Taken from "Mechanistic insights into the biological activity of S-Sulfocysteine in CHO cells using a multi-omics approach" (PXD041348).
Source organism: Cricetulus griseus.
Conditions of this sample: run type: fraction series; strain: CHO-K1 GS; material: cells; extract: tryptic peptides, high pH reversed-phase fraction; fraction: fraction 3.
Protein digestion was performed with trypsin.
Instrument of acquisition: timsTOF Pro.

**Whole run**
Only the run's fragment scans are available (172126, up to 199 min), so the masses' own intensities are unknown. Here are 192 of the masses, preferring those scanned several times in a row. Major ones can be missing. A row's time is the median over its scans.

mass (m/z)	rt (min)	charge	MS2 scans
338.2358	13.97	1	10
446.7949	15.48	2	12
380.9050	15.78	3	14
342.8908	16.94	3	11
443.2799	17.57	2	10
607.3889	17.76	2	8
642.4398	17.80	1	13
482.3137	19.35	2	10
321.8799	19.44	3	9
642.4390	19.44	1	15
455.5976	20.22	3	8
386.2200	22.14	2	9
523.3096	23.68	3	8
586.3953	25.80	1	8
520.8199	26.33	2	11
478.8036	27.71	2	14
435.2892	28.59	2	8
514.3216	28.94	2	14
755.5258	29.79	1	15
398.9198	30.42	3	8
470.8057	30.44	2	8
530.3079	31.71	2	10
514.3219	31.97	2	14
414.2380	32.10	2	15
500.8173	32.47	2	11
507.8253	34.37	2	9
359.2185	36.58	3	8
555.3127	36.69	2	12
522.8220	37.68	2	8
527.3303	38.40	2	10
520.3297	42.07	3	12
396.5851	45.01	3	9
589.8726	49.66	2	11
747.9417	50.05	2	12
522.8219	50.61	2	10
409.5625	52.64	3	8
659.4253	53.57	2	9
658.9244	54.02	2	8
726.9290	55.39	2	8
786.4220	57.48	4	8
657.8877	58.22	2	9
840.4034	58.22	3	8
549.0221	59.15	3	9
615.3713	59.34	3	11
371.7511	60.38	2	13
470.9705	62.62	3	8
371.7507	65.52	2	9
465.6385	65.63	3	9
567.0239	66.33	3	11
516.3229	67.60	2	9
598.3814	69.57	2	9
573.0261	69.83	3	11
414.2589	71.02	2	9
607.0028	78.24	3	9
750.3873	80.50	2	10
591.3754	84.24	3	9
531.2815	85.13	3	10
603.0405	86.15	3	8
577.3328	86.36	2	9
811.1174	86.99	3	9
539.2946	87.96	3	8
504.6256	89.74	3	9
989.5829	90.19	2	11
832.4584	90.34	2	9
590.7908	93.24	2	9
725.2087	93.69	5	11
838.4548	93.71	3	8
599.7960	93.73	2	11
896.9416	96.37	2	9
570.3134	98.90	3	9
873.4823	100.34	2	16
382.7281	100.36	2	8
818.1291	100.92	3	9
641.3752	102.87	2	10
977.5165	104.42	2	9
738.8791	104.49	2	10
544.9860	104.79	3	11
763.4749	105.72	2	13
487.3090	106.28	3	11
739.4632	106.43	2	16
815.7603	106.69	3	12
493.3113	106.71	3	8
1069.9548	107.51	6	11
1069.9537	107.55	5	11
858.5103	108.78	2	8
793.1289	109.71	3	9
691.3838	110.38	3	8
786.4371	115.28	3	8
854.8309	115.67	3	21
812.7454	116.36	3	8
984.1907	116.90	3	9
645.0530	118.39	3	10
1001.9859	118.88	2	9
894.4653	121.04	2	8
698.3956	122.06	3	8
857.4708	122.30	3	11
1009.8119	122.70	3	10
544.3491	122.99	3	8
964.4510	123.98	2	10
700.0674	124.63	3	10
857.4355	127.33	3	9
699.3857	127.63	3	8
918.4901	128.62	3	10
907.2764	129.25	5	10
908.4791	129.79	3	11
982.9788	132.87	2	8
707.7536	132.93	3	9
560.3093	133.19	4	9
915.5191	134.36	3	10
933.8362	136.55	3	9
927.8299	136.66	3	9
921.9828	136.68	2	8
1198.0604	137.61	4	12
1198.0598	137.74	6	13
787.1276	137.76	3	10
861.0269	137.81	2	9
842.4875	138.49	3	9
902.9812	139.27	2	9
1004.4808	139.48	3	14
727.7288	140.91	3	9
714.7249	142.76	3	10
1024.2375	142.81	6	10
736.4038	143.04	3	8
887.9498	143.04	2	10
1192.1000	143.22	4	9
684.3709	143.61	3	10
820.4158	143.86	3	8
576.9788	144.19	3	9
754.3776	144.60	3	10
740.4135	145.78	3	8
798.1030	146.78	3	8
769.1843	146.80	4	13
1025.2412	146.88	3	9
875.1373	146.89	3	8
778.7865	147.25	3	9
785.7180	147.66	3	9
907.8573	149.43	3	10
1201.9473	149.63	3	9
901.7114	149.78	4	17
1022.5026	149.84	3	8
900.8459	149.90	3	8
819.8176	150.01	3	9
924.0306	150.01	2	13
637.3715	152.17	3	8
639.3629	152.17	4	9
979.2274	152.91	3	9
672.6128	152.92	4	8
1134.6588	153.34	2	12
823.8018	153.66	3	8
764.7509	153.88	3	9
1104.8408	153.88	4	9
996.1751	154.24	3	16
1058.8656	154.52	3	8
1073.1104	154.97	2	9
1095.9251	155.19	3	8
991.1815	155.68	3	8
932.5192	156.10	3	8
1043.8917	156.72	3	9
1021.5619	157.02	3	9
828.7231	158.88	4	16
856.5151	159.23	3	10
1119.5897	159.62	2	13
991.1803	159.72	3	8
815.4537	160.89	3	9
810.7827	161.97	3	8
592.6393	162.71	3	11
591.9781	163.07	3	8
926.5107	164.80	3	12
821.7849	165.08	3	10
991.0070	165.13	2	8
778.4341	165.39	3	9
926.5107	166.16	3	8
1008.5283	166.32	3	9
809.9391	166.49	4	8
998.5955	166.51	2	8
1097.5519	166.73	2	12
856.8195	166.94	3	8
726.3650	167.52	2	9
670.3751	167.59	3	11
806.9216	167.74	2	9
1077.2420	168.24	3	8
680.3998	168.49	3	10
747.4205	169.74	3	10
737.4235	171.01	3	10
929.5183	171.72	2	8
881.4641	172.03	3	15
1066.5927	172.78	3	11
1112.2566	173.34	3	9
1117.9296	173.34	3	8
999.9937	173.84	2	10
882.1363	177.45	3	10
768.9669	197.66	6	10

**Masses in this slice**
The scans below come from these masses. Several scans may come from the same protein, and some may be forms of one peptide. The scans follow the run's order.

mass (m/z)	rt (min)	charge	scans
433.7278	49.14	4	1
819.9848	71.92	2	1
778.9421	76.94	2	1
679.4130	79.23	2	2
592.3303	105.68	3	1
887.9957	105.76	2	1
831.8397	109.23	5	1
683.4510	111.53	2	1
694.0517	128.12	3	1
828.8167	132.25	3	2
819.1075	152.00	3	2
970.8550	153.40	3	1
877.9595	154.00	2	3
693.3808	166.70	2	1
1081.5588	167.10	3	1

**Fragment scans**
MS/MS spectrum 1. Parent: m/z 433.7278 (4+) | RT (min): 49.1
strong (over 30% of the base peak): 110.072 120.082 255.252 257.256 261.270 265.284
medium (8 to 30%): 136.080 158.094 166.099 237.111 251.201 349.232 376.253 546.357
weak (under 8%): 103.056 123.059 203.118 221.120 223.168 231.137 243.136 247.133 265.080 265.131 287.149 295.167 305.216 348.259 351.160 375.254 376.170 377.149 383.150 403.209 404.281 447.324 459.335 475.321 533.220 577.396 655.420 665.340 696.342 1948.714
Candidate: [TMTpro]-AVAHHTDC[Carbamidomethyl]TFIR
Est. probability: 90%
Protein: 26S protease regulatory subunit 8 (I79_008315, G3HCU8)
Peak annotations: {"110.072": "imm H", "120.082": "imm F", "158.094": "y_1-NH3", "305.216": "intact tag", "348.259": "a_1", "376.170": "int(HHT)", "376.253": "b_1", "447.324": "a_2", "475.321": "b_2", "546.357": "b_3", "696.342": "y_5"}

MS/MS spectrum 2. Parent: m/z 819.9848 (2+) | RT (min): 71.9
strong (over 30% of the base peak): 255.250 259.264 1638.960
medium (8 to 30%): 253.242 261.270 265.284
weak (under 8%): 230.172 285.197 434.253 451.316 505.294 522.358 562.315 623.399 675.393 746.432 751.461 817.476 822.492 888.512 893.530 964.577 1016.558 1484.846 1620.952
Candidate: [TMTpro]-EAGIAAAQTAK[TMTpro]
Est. probability: 90%
Protein: Uncharacterized protein C7orf50 homolog isoform X1 (CUNH7orf50, A0A9J7GY16)
Peak annotations: {"434.253": "b_1", "451.316": "y_1", "505.294": "b_2", "522.358": "y_2", "562.315": "b_3", "623.399": "y_3", "675.393": "b_4", "746.432": "b_5", "751.461": "y_4", "817.476": "b_6", "822.492": "y_5", "888.512": "b_7", "893.530": "y_6", "964.577": "y_7", "1016.558": "b_8", "1638.960": "precursor"}

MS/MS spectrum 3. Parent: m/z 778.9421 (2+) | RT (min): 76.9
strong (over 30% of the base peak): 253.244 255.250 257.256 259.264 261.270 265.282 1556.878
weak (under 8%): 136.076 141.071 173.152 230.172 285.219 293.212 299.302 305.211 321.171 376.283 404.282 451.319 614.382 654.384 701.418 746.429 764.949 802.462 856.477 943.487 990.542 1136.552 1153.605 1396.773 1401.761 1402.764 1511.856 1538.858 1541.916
Candidate: [TMTpro]-VYSTTSYK[TMTpro]
Est. probability: 90%
Protein: U3 small nucleolar RNA-associated protein 15 homolog (LOC100755487, A0A8C2M625)
Peak annotations: {"136.076": "imm Y", "404.282": "b_1", "451.319": "y_1", "614.382": "y_2", "654.384": "b_3", "701.418": "y_3", "802.462": "y_4", "856.477": "b_5", "990.542": "y_6", "1153.605": "y_7", "1556.878": "precursor"}

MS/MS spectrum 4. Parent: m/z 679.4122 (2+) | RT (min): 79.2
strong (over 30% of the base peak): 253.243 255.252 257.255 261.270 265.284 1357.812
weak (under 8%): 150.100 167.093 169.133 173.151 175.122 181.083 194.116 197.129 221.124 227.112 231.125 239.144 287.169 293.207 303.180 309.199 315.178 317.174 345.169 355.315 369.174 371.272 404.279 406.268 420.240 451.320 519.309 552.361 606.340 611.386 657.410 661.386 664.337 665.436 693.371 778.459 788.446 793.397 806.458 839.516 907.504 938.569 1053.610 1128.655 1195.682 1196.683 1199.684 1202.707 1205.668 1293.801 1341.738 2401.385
Candidate: [TMTpro]-DVSSLTK[TMTpro]
Est. probability: 90%
Protein: RNA-binding protein PNO1 (Pno1, A0A8C2QEG5)
Peak annotations: {"420.240": "b_1", "451.320": "y_1", "519.309": "b_2", "552.361": "y_2", "606.340": "b_3", "693.371": "b_4", "778.459": "a_5", "788.446": "b_5-H2O", "806.458": "b_5", "839.516": "y_5", "907.504": "b_6", "938.569": "y_6", "1357.812": "precursor"}

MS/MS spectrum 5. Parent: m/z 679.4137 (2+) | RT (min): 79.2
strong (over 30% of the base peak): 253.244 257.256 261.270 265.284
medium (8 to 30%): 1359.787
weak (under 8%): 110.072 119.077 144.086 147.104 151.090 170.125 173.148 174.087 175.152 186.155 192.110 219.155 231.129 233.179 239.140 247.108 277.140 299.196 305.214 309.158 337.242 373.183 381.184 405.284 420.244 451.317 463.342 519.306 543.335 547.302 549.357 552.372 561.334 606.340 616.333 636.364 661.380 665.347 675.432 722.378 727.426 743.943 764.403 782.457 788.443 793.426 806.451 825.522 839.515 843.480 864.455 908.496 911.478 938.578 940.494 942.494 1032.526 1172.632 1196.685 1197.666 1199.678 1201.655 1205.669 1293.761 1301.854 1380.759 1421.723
The same precursor as scan 4 and at about the same time. The peaks in common include scan 4's b_1, b_2, b_3, b_5, y_1, y_2, y_5 and y_6.
Candidate: [TMTpro]-DVSSLTK[TMTpro]
Est. probability: 90%
Protein: RNA-binding protein PNO1 (Pno1, A0A8C2QEG5)
Peak annotations: {"305.214": "intact tag", "420.244": "b_1", "451.317": "y_1", "519.306": "b_2", "552.372": "y_2", "606.340": "b_3", "788.443": "b_5-H2O", "806.451": "b_5", "839.515": "y_5", "938.578": "y_6"}

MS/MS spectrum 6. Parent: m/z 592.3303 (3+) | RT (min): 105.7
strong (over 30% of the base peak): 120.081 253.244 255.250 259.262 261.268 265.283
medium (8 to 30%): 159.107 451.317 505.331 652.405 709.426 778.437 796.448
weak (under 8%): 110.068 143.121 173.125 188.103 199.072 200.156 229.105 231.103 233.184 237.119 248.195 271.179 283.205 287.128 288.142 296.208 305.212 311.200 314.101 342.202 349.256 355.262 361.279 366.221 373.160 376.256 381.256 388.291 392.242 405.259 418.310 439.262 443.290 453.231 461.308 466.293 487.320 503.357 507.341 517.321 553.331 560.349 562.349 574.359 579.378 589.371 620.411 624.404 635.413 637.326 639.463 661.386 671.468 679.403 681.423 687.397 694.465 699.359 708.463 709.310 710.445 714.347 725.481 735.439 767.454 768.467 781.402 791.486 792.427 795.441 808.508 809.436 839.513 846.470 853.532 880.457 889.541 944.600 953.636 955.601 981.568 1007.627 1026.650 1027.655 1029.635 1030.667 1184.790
Candidate: [TMTpro]-SLFGSVADDQK[TMTpro]
Est. probability: 99%
Protein: Histone-binding protein RBBP7-like protein (H671_xg20098, A0A061I0X8)
Peak annotations: {"120.081": "imm F", "305.212": "intact tag", "392.242": "b_1", "451.317": "y_1", "487.320": "b_2-H2O", "505.331": "b_2", "562.349": "y_2-NH3", "579.378": "y_2", "624.404": "a_3", "652.405": "b_3", "681.423": "a_4", "709.426": "b_4", "778.437": "b_5-H2O", "796.448": "b_5", "809.436": "y_4", "880.457": "y_5"}

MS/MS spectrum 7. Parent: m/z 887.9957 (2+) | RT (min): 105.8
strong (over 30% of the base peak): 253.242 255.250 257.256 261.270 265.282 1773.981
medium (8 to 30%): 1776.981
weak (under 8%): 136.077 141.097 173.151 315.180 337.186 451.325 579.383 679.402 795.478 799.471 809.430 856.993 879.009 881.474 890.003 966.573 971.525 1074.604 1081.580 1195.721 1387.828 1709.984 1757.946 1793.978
The same neutral mass as scan 6, in a different charge state and at about the same time. The peaks in common include scan 6's y_1, y_2 and y_4.
Candidate: [TMTpro]-SLFGSVADDQK[TMTpro]
Est. probability: 65%
Protein: Histone-binding protein RBBP7-like protein (H671_xg20098, A0A061I0X8), if the peptide is right
Peak annotations: {"451.325": "y_1", "579.383": "y_2", "809.430": "y_4", "879.009": "precursor-H2O++", "966.573": "b_7", "1081.580": "b_8"}

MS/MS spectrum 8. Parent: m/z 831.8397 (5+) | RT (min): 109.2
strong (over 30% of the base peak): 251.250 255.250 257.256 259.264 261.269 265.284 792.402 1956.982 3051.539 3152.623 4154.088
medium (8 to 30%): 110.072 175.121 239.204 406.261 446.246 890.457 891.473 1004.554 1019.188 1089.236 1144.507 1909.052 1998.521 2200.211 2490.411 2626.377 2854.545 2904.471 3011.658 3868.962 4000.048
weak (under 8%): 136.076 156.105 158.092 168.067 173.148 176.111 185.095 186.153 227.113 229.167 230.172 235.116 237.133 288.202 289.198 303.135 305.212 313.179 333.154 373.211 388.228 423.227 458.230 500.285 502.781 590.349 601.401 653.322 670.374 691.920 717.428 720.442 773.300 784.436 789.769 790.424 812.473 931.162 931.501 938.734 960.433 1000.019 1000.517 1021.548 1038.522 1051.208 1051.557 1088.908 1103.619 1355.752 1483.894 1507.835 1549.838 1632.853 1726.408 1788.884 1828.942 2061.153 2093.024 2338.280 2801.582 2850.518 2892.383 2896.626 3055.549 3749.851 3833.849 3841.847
Candidate: [TMTpro]-TPSSDVLVFDYTK[TMTpro]HPAK[TMTpro]PDPSGEC[Carbamidomethyl]NPDLR
Est. probability: 99%
Protein: Histone-binding protein RBBP7-like protein (H671_xg20098, A0A061I0X8)
Peak annotations: {"110.072": "imm H", "136.076": "imm Y", "158.092": "y_1-NH3", "175.121": "y_1", "288.202": "y_2", "305.212": "intact tag", "406.261": "b_1", "500.285": "y_4", "590.349": "b_3", "601.401": "int(PAK[TMTpro])", "789.769": "b_16+++", "792.402": "b_5", "891.473": "b_6", "960.433": "y_8", "1004.554": "b_7", "1038.522": "y_16-H2O++", "1051.208": "y_22+++", "1088.908": "y_23+++", "1089.236": "y_23+++ isotope", "1103.619": "b_8", "1144.507": "y_10", "1632.853": "y_23++", "1788.884": "y_13", "1956.982": "y_15", "2896.626": "b_18", "3011.658": "b_19", "3749.851": "y_28"}

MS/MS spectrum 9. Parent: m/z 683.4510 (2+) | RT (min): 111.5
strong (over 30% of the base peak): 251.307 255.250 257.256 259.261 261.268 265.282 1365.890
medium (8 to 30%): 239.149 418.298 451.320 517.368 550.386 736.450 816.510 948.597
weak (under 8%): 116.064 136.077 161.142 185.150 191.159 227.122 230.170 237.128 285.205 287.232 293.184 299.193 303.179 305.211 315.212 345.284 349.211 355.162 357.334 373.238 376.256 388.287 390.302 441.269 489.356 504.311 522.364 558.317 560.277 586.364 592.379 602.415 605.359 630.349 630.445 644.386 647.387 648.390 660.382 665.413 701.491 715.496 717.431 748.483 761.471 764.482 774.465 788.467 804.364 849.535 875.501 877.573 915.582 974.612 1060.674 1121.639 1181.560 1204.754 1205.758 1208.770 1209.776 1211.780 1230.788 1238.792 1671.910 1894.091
Candidate: [TMTpro]-IVLADVK[TMTpro]
Est. probability: 80%
Runners-up: [TMTpro]-IVIADVK[TMTpro], probability 10%
These differ only by I and L, which have the same mass.
Protein: RNA-binding protein PNO1 (Pno1, A0A8C2QEG5)
Peak annotations (best match): {"305.211": "intact tag", "390.302": "a_1", "418.298": "b_1", "451.320": "y_1", "517.368": "b_2", "550.386": "y_2", "630.445": "b_3", "648.390": "y_3-NH3", "665.413": "y_3", "701.491": "b_4", "736.450": "y_4", "816.510": "b_5", "849.535": "y_5", "915.582": "b_6", "948.597": "y_6", "1365.890": "precursor"}

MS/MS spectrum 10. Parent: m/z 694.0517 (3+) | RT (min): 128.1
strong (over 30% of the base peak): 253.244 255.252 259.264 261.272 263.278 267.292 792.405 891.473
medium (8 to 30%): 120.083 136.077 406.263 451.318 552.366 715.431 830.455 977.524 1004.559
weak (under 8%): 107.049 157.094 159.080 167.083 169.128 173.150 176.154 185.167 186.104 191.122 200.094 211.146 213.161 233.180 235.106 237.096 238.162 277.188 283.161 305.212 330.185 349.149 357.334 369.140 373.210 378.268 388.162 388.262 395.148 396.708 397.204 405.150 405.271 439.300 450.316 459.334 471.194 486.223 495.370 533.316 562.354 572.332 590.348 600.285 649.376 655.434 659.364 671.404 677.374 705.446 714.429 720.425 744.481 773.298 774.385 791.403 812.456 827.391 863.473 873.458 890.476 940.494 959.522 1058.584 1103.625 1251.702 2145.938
Relative to scan 8, the neutral mass is about 2075.03 Da lighter. Recurring here: scan 8's b_1, b_3, b_5, b_6, b_7 and b_8.
Candidate: [TMTpro]-TPSSDVLVFDYTK[TMTpro]
Est. probability: 99%
Protein: Histone-binding protein RBBP7-like protein (H671_xg20098, A0A061I0X8)
Peak annotations: {"120.083": "imm F", "136.077": "imm Y", "213.161": "int(VL)", "305.212": "intact tag", "378.268": "a_1", "406.263": "b_1", "451.318": "y_1", "552.366": "y_2", "562.354": "a_3", "572.332": "b_3-H2O", "590.348": "b_3", "659.364": "b_4-H2O", "677.374": "b_4", "715.431": "y_3", "774.385": "b_5-H2O", "792.405": "b_5", "812.456": "y_4-H2O", "830.455": "y_4", "863.473": "a_6", "873.458": "b_6-H2O", "891.473": "b_6", "959.522": "y_5-H2O", "977.524": "y_5", "1004.559": "b_7", "1058.584": "y_6-H2O", "1103.625": "b_8"}

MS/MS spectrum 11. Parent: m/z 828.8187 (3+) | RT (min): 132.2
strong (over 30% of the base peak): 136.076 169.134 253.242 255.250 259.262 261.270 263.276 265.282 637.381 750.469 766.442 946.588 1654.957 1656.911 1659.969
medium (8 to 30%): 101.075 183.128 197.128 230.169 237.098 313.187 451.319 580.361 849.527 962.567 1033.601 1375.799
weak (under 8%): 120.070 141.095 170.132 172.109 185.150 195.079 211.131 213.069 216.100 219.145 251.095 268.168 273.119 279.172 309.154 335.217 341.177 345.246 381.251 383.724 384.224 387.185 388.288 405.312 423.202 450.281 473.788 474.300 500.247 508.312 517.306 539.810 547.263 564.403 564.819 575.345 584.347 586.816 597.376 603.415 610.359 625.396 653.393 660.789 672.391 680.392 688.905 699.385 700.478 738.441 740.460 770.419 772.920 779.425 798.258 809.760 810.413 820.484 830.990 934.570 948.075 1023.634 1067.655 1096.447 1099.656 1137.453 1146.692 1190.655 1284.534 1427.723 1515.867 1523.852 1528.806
Candidate: [Acetyl]-AGYK[TMTpro]PVAIQTYPVLGEK[TMTpro]
Est. probability: 99%
Protein: U3 small nucleolar RNA-associated protein 15 homolog (LOC100755487, A0A8C2M625)
Peak annotations: {"136.076": "imm Y", "268.168": "int(PVA)", "313.187": "int(AIQ)", "381.251": "int(PVAI)", "383.724": "b_4++", "451.319": "y_1", "517.306": "b_7++", "580.361": "y_2", "610.359": "int(PVAIQT)", "637.381": "y_3", "653.393": "int(GYK[TMTpro])", "750.469": "y_4", "766.442": "b_4", "849.527": "y_5", "934.570": "a_6", "946.588": "y_6", "962.567": "b_6", "1033.601": "b_7", "1067.655": "y_14-NH3++", "1146.692": "b_8", "1375.799": "b_10"}

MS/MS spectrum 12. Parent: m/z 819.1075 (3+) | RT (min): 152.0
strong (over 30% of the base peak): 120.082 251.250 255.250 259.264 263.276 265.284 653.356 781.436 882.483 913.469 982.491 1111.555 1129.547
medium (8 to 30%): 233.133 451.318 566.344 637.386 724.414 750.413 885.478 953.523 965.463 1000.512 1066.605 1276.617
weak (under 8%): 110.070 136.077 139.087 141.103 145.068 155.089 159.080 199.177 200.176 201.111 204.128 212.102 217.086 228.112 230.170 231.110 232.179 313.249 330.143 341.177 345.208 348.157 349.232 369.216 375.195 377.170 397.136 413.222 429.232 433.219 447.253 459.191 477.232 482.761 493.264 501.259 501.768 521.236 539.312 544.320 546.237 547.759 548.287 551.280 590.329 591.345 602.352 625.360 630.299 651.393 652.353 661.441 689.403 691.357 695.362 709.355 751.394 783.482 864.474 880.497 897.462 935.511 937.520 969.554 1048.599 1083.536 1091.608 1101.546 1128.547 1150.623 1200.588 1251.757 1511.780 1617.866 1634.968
Candidate: [TMTpro]-SFNPYSEFILATGSADK[TMTpro]
Est. probability: 99%
Protein: Histone-binding protein RBBP7-like protein (H671_xg20098, A0A061I0X8)
Peak annotations: {"120.082": "imm F", "136.077": "imm Y", "212.102": "int(NP)", "330.143": "int(PYS-H2O)", "348.157": "int(PYS)", "451.318": "y_1", "477.232": "int(SEFI)", "539.312": "b_2", "566.344": "y_2", "625.360": "a_3", "637.386": "y_3", "653.356": "b_3", "724.414": "y_4", "750.413": "b_4", "781.436": "y_5", "864.474": "y_6-H2O", "882.483": "y_6", "885.478": "a_5", "913.469": "b_5", "935.511": "y_7-H2O", "953.523": "y_7", "982.491": "b_6-H2O", "1000.512": "b_6", "1048.599": "y_8-H2O", "1066.605": "y_8", "1101.546": "a_7", "1129.547": "b_7", "1276.617": "b_8"}

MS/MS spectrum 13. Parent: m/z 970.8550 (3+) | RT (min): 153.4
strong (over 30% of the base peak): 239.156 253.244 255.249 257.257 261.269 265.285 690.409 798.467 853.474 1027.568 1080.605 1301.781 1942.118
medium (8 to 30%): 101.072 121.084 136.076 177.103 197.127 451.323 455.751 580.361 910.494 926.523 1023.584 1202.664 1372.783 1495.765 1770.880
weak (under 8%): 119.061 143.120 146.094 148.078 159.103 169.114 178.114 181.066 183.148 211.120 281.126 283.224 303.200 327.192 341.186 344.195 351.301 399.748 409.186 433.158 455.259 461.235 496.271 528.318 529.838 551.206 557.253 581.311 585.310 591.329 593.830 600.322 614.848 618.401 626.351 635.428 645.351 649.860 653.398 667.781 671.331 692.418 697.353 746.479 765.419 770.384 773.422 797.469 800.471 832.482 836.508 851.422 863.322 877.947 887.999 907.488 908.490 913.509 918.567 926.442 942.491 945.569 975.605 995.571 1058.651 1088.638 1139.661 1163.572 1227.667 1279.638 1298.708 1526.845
Candidate: [TMTpro]-ANTVYGLGFASEQQLTQFAEK[TMTpro]
Est. probability: 99%
Protein: Homer protein homolog 3 (Homer3, A0A061IMZ0)
Peak annotations: {"101.072": "imm Q", "136.076": "imm Y", "451.323": "y_1", "455.259": "y_5-NH3++", "580.361": "y_2", "626.351": "y_8-NH3++", "690.409": "b_4", "798.467": "y_4", "853.474": "b_5", "910.494": "b_6", "926.523": "y_5", "1023.584": "b_7", "1027.568": "y_6", "1080.605": "b_8", "1227.667": "b_9", "1298.708": "b_10", "1770.880": "b_14"}

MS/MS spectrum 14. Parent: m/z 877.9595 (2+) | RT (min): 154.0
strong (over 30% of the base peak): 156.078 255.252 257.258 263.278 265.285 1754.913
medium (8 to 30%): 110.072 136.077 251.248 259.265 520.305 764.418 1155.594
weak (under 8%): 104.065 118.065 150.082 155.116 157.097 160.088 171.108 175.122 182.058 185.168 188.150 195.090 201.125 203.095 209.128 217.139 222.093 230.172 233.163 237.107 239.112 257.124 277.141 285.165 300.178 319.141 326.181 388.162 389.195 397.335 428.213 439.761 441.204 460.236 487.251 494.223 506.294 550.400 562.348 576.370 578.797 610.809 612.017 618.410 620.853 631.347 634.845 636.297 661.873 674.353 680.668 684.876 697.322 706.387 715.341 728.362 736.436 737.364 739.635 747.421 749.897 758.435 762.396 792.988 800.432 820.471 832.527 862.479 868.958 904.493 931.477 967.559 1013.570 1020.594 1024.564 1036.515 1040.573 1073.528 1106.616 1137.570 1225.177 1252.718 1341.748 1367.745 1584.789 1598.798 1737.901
Candidate: [TMTpro]-NTPFLYDLVMTH
Est. probability: 99%
Protein: Histone-binding protein RBBP7-like protein (H671_xg20098, A0A061I0X8)
Peak annotations: {"110.072": "imm H", "136.077": "imm Y", "156.078": "y_1", "239.112": "y_2-H2O", "257.124": "y_2", "388.162": "y_3", "487.251": "y_8-H2O++", "520.305": "b_2", "636.297": "int(PFLYD)", "697.322": "y_6-H2O", "715.341": "y_6", "764.418": "b_4", "868.958": "precursor-H2O++", "1040.573": "b_6", "1137.570": "b_7-H2O", "1155.594": "b_7", "1367.745": "b_9", "1754.913": "precursor"}

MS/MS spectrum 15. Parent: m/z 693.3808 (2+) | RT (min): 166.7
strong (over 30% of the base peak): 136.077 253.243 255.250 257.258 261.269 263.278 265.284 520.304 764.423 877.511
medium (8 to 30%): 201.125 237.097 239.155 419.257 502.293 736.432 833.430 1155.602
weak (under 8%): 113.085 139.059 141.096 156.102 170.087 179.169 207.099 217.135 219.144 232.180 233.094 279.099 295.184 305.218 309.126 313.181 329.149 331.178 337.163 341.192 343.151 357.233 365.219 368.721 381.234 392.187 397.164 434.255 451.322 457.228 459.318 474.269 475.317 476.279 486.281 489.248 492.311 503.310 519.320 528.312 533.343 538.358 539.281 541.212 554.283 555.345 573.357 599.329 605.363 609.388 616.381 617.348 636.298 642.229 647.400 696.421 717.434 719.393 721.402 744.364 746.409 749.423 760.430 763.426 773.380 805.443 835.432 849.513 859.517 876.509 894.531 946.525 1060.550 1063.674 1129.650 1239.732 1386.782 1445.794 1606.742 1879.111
Against scan 14, this peptide measures about 369.16 Da lighter. Recurring here: scan 14's b_2, b_4 and b_7.
Candidate: [TMTpro]-NTPFLYDLV
Est. probability: 90%
Protein: Histone-binding protein RBBP7-like protein (H671_xg20098, A0A061I0X8)
Peak annotations: {"136.077": "imm Y", "419.257": "b_1", "492.311": "a_2", "502.293": "b_2-H2O", "520.304": "b_2", "617.348": "b_3", "636.298": "int(PFLYD)", "736.432": "a_4", "746.409": "b_4-H2O", "764.423": "b_4", "849.513": "a_5", "877.511": "b_5", "1155.602": "b_7"}

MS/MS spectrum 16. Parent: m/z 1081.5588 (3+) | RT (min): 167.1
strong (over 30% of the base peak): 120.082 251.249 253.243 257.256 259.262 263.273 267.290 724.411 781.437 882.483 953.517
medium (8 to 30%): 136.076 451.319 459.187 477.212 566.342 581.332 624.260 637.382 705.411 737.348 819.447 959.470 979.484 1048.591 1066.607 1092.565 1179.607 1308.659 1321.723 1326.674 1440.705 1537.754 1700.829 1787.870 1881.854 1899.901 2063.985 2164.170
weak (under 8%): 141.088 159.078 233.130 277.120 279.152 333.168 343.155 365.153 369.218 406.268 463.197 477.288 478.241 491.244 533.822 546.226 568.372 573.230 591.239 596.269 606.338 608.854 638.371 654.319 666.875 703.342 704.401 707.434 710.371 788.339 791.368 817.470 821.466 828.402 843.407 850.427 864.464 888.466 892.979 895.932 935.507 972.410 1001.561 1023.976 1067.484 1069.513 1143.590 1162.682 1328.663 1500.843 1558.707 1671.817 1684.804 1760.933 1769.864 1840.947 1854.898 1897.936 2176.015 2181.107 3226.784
Compared with scan 12, this peptide measures about 787.35 Da heavier. Recurring here: scan 12's y_1, y_2, y_3, y_4, y_5, y_6, y_7 and y_8. Moved by the same mass: that scan's b_2 to 1326.674 (b_9 here), b_3 to 1440.705 (b_10 here), b_4 to 1537.754 (b_11 here), b_5 to 1700.829 (b_12 here), b_6 to 1787.870 (b_13 here).
Candidate: [TMTpro]-TAEVNC[Carbamidomethyl]LSFNPYSEFILATGSADK[TMTpro]
Est. probability: 99%
Protein: Histone-binding protein RBBP7-like protein (H671_xg20098, A0A061I0X8)
Peak annotations: {"120.082": "imm F", "136.076": "imm Y", "159.078": "int(TG)", "277.120": "int(EF)", "406.268": "b_1", "451.319": "y_1", "566.342": "y_2", "581.332": "y_9-H2O++", "606.338": "b_3", "637.382": "y_3", "705.411": "b_4", "724.411": "y_4", "737.348": "int(PYSEFI)", "781.437": "y_5", "819.447": "b_5", "864.464": "y_6-H2O", "882.483": "y_6", "892.979": "y_14-H2O++", "935.507": "y_7-H2O", "953.517": "y_7", "979.484": "b_6", "1048.591": "y_8-H2O", "1066.607": "y_8", "1092.565": "b_7", "1162.682": "y_9-NH3", "1179.607": "b_8", "1308.659": "b_9-H2O", "1326.674": "b_9", "1440.705": "b_10", "1537.754": "b_11", "1700.829": "b_12", "1769.864": "b_13-H2O", "1787.870": "b_13", "1899.901": "b_14-NH3", "2063.985": "b_15"}

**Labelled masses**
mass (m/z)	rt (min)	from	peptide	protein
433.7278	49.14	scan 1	[TMTpro]-AVAHHTDC[Carbamidomethyl]TFIR	26S protease regulatory subunit 8 (G3HCU8)
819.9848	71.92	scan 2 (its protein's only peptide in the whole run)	[TMTpro]-EAGIAAAQTAK[TMTpro]	CUNH7orf50 (rests on one peptide)
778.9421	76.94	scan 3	[TMTpro]-VYSTTSYK[TMTpro]	U3 small nucleolar RNA-associated protein 15 homolog (A0A8C2M625)
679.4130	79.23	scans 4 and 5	[TMTpro]-DVSSLTK[TMTpro]	Pno1
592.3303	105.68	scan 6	[TMTpro]-SLFGSVADDQK[TMTpro]	Histone-binding protein RBBP7-like protein (A0A061I0X8)
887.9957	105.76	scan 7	[TMTpro]-SLFGSVADDQK[TMTpro] (uncertain)	Histone-binding protein RBBP7-like protein (A0A061I0X8), if the peptide is right
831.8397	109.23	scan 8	[TMTpro]-TPSSDVLVFDYTK[TMTpro]HPAK[TMTpro]PDPSGEC[Carbamidomethyl]NPDLR	Histone-binding protein RBBP7-like protein (A0A061I0X8)
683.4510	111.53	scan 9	[TMTpro]-IVLADVK[TMTpro] (I or L uncertain)	Pno1
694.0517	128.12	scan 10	[TMTpro]-TPSSDVLVFDYTK[TMTpro]	Histone-binding protein RBBP7-like protein (A0A061I0X8)
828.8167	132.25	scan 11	[Acetyl]-AGYK[TMTpro]PVAIQTYPVLGEK[TMTpro]	U3 small nucleolar RNA-associated protein 15 homolog (A0A8C2M625)
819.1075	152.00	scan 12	[TMTpro]-SFNPYSEFILATGSADK[TMTpro]	Histone-binding protein RBBP7-like protein (A0A061I0X8)
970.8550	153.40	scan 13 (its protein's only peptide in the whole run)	[TMTpro]-ANTVYGLGFASEQQLTQFAEK[TMTpro]	Homer3 (rests on one peptide)
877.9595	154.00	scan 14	[TMTpro]-NTPFLYDLVMTH	Histone-binding protein RBBP7-like protein (A0A061I0X8)
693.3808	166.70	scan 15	[TMTpro]-NTPFLYDLV	Histone-binding protein RBBP7-like protein (A0A061I0X8)
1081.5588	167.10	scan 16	[TMTpro]-TAEVNC[Carbamidomethyl]LSFNPYSEFILATGSADK[TMTpro]	Histone-binding protein RBBP7-like protein (A0A061I0X8)

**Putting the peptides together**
- Scans 3 and 11: 2 peptides of U3 small nucleolar RNA-associated protein 15 homolog (LOC100755487, A0A8C2M625). These scans cover residues 2-18 and 274-281 of its 527 residues.
- Scans 4, 5 and 9: 2 peptides of RNA-binding protein PNO1 (Pno1, A0A8C2QEG5). These scans cover residues 125-131 and 201-207 of its 251 residues.
- Scans 6, 8, 10, 12, 14, 15 and 16: 7 peptides of Histone-binding protein RBBP7-like protein (H671_xg20098, A0A061I0X8). These scans cover residues 58-69, 175-203, 272-282 and 304-327 of its 457 residues. Scan 7 may belong here too.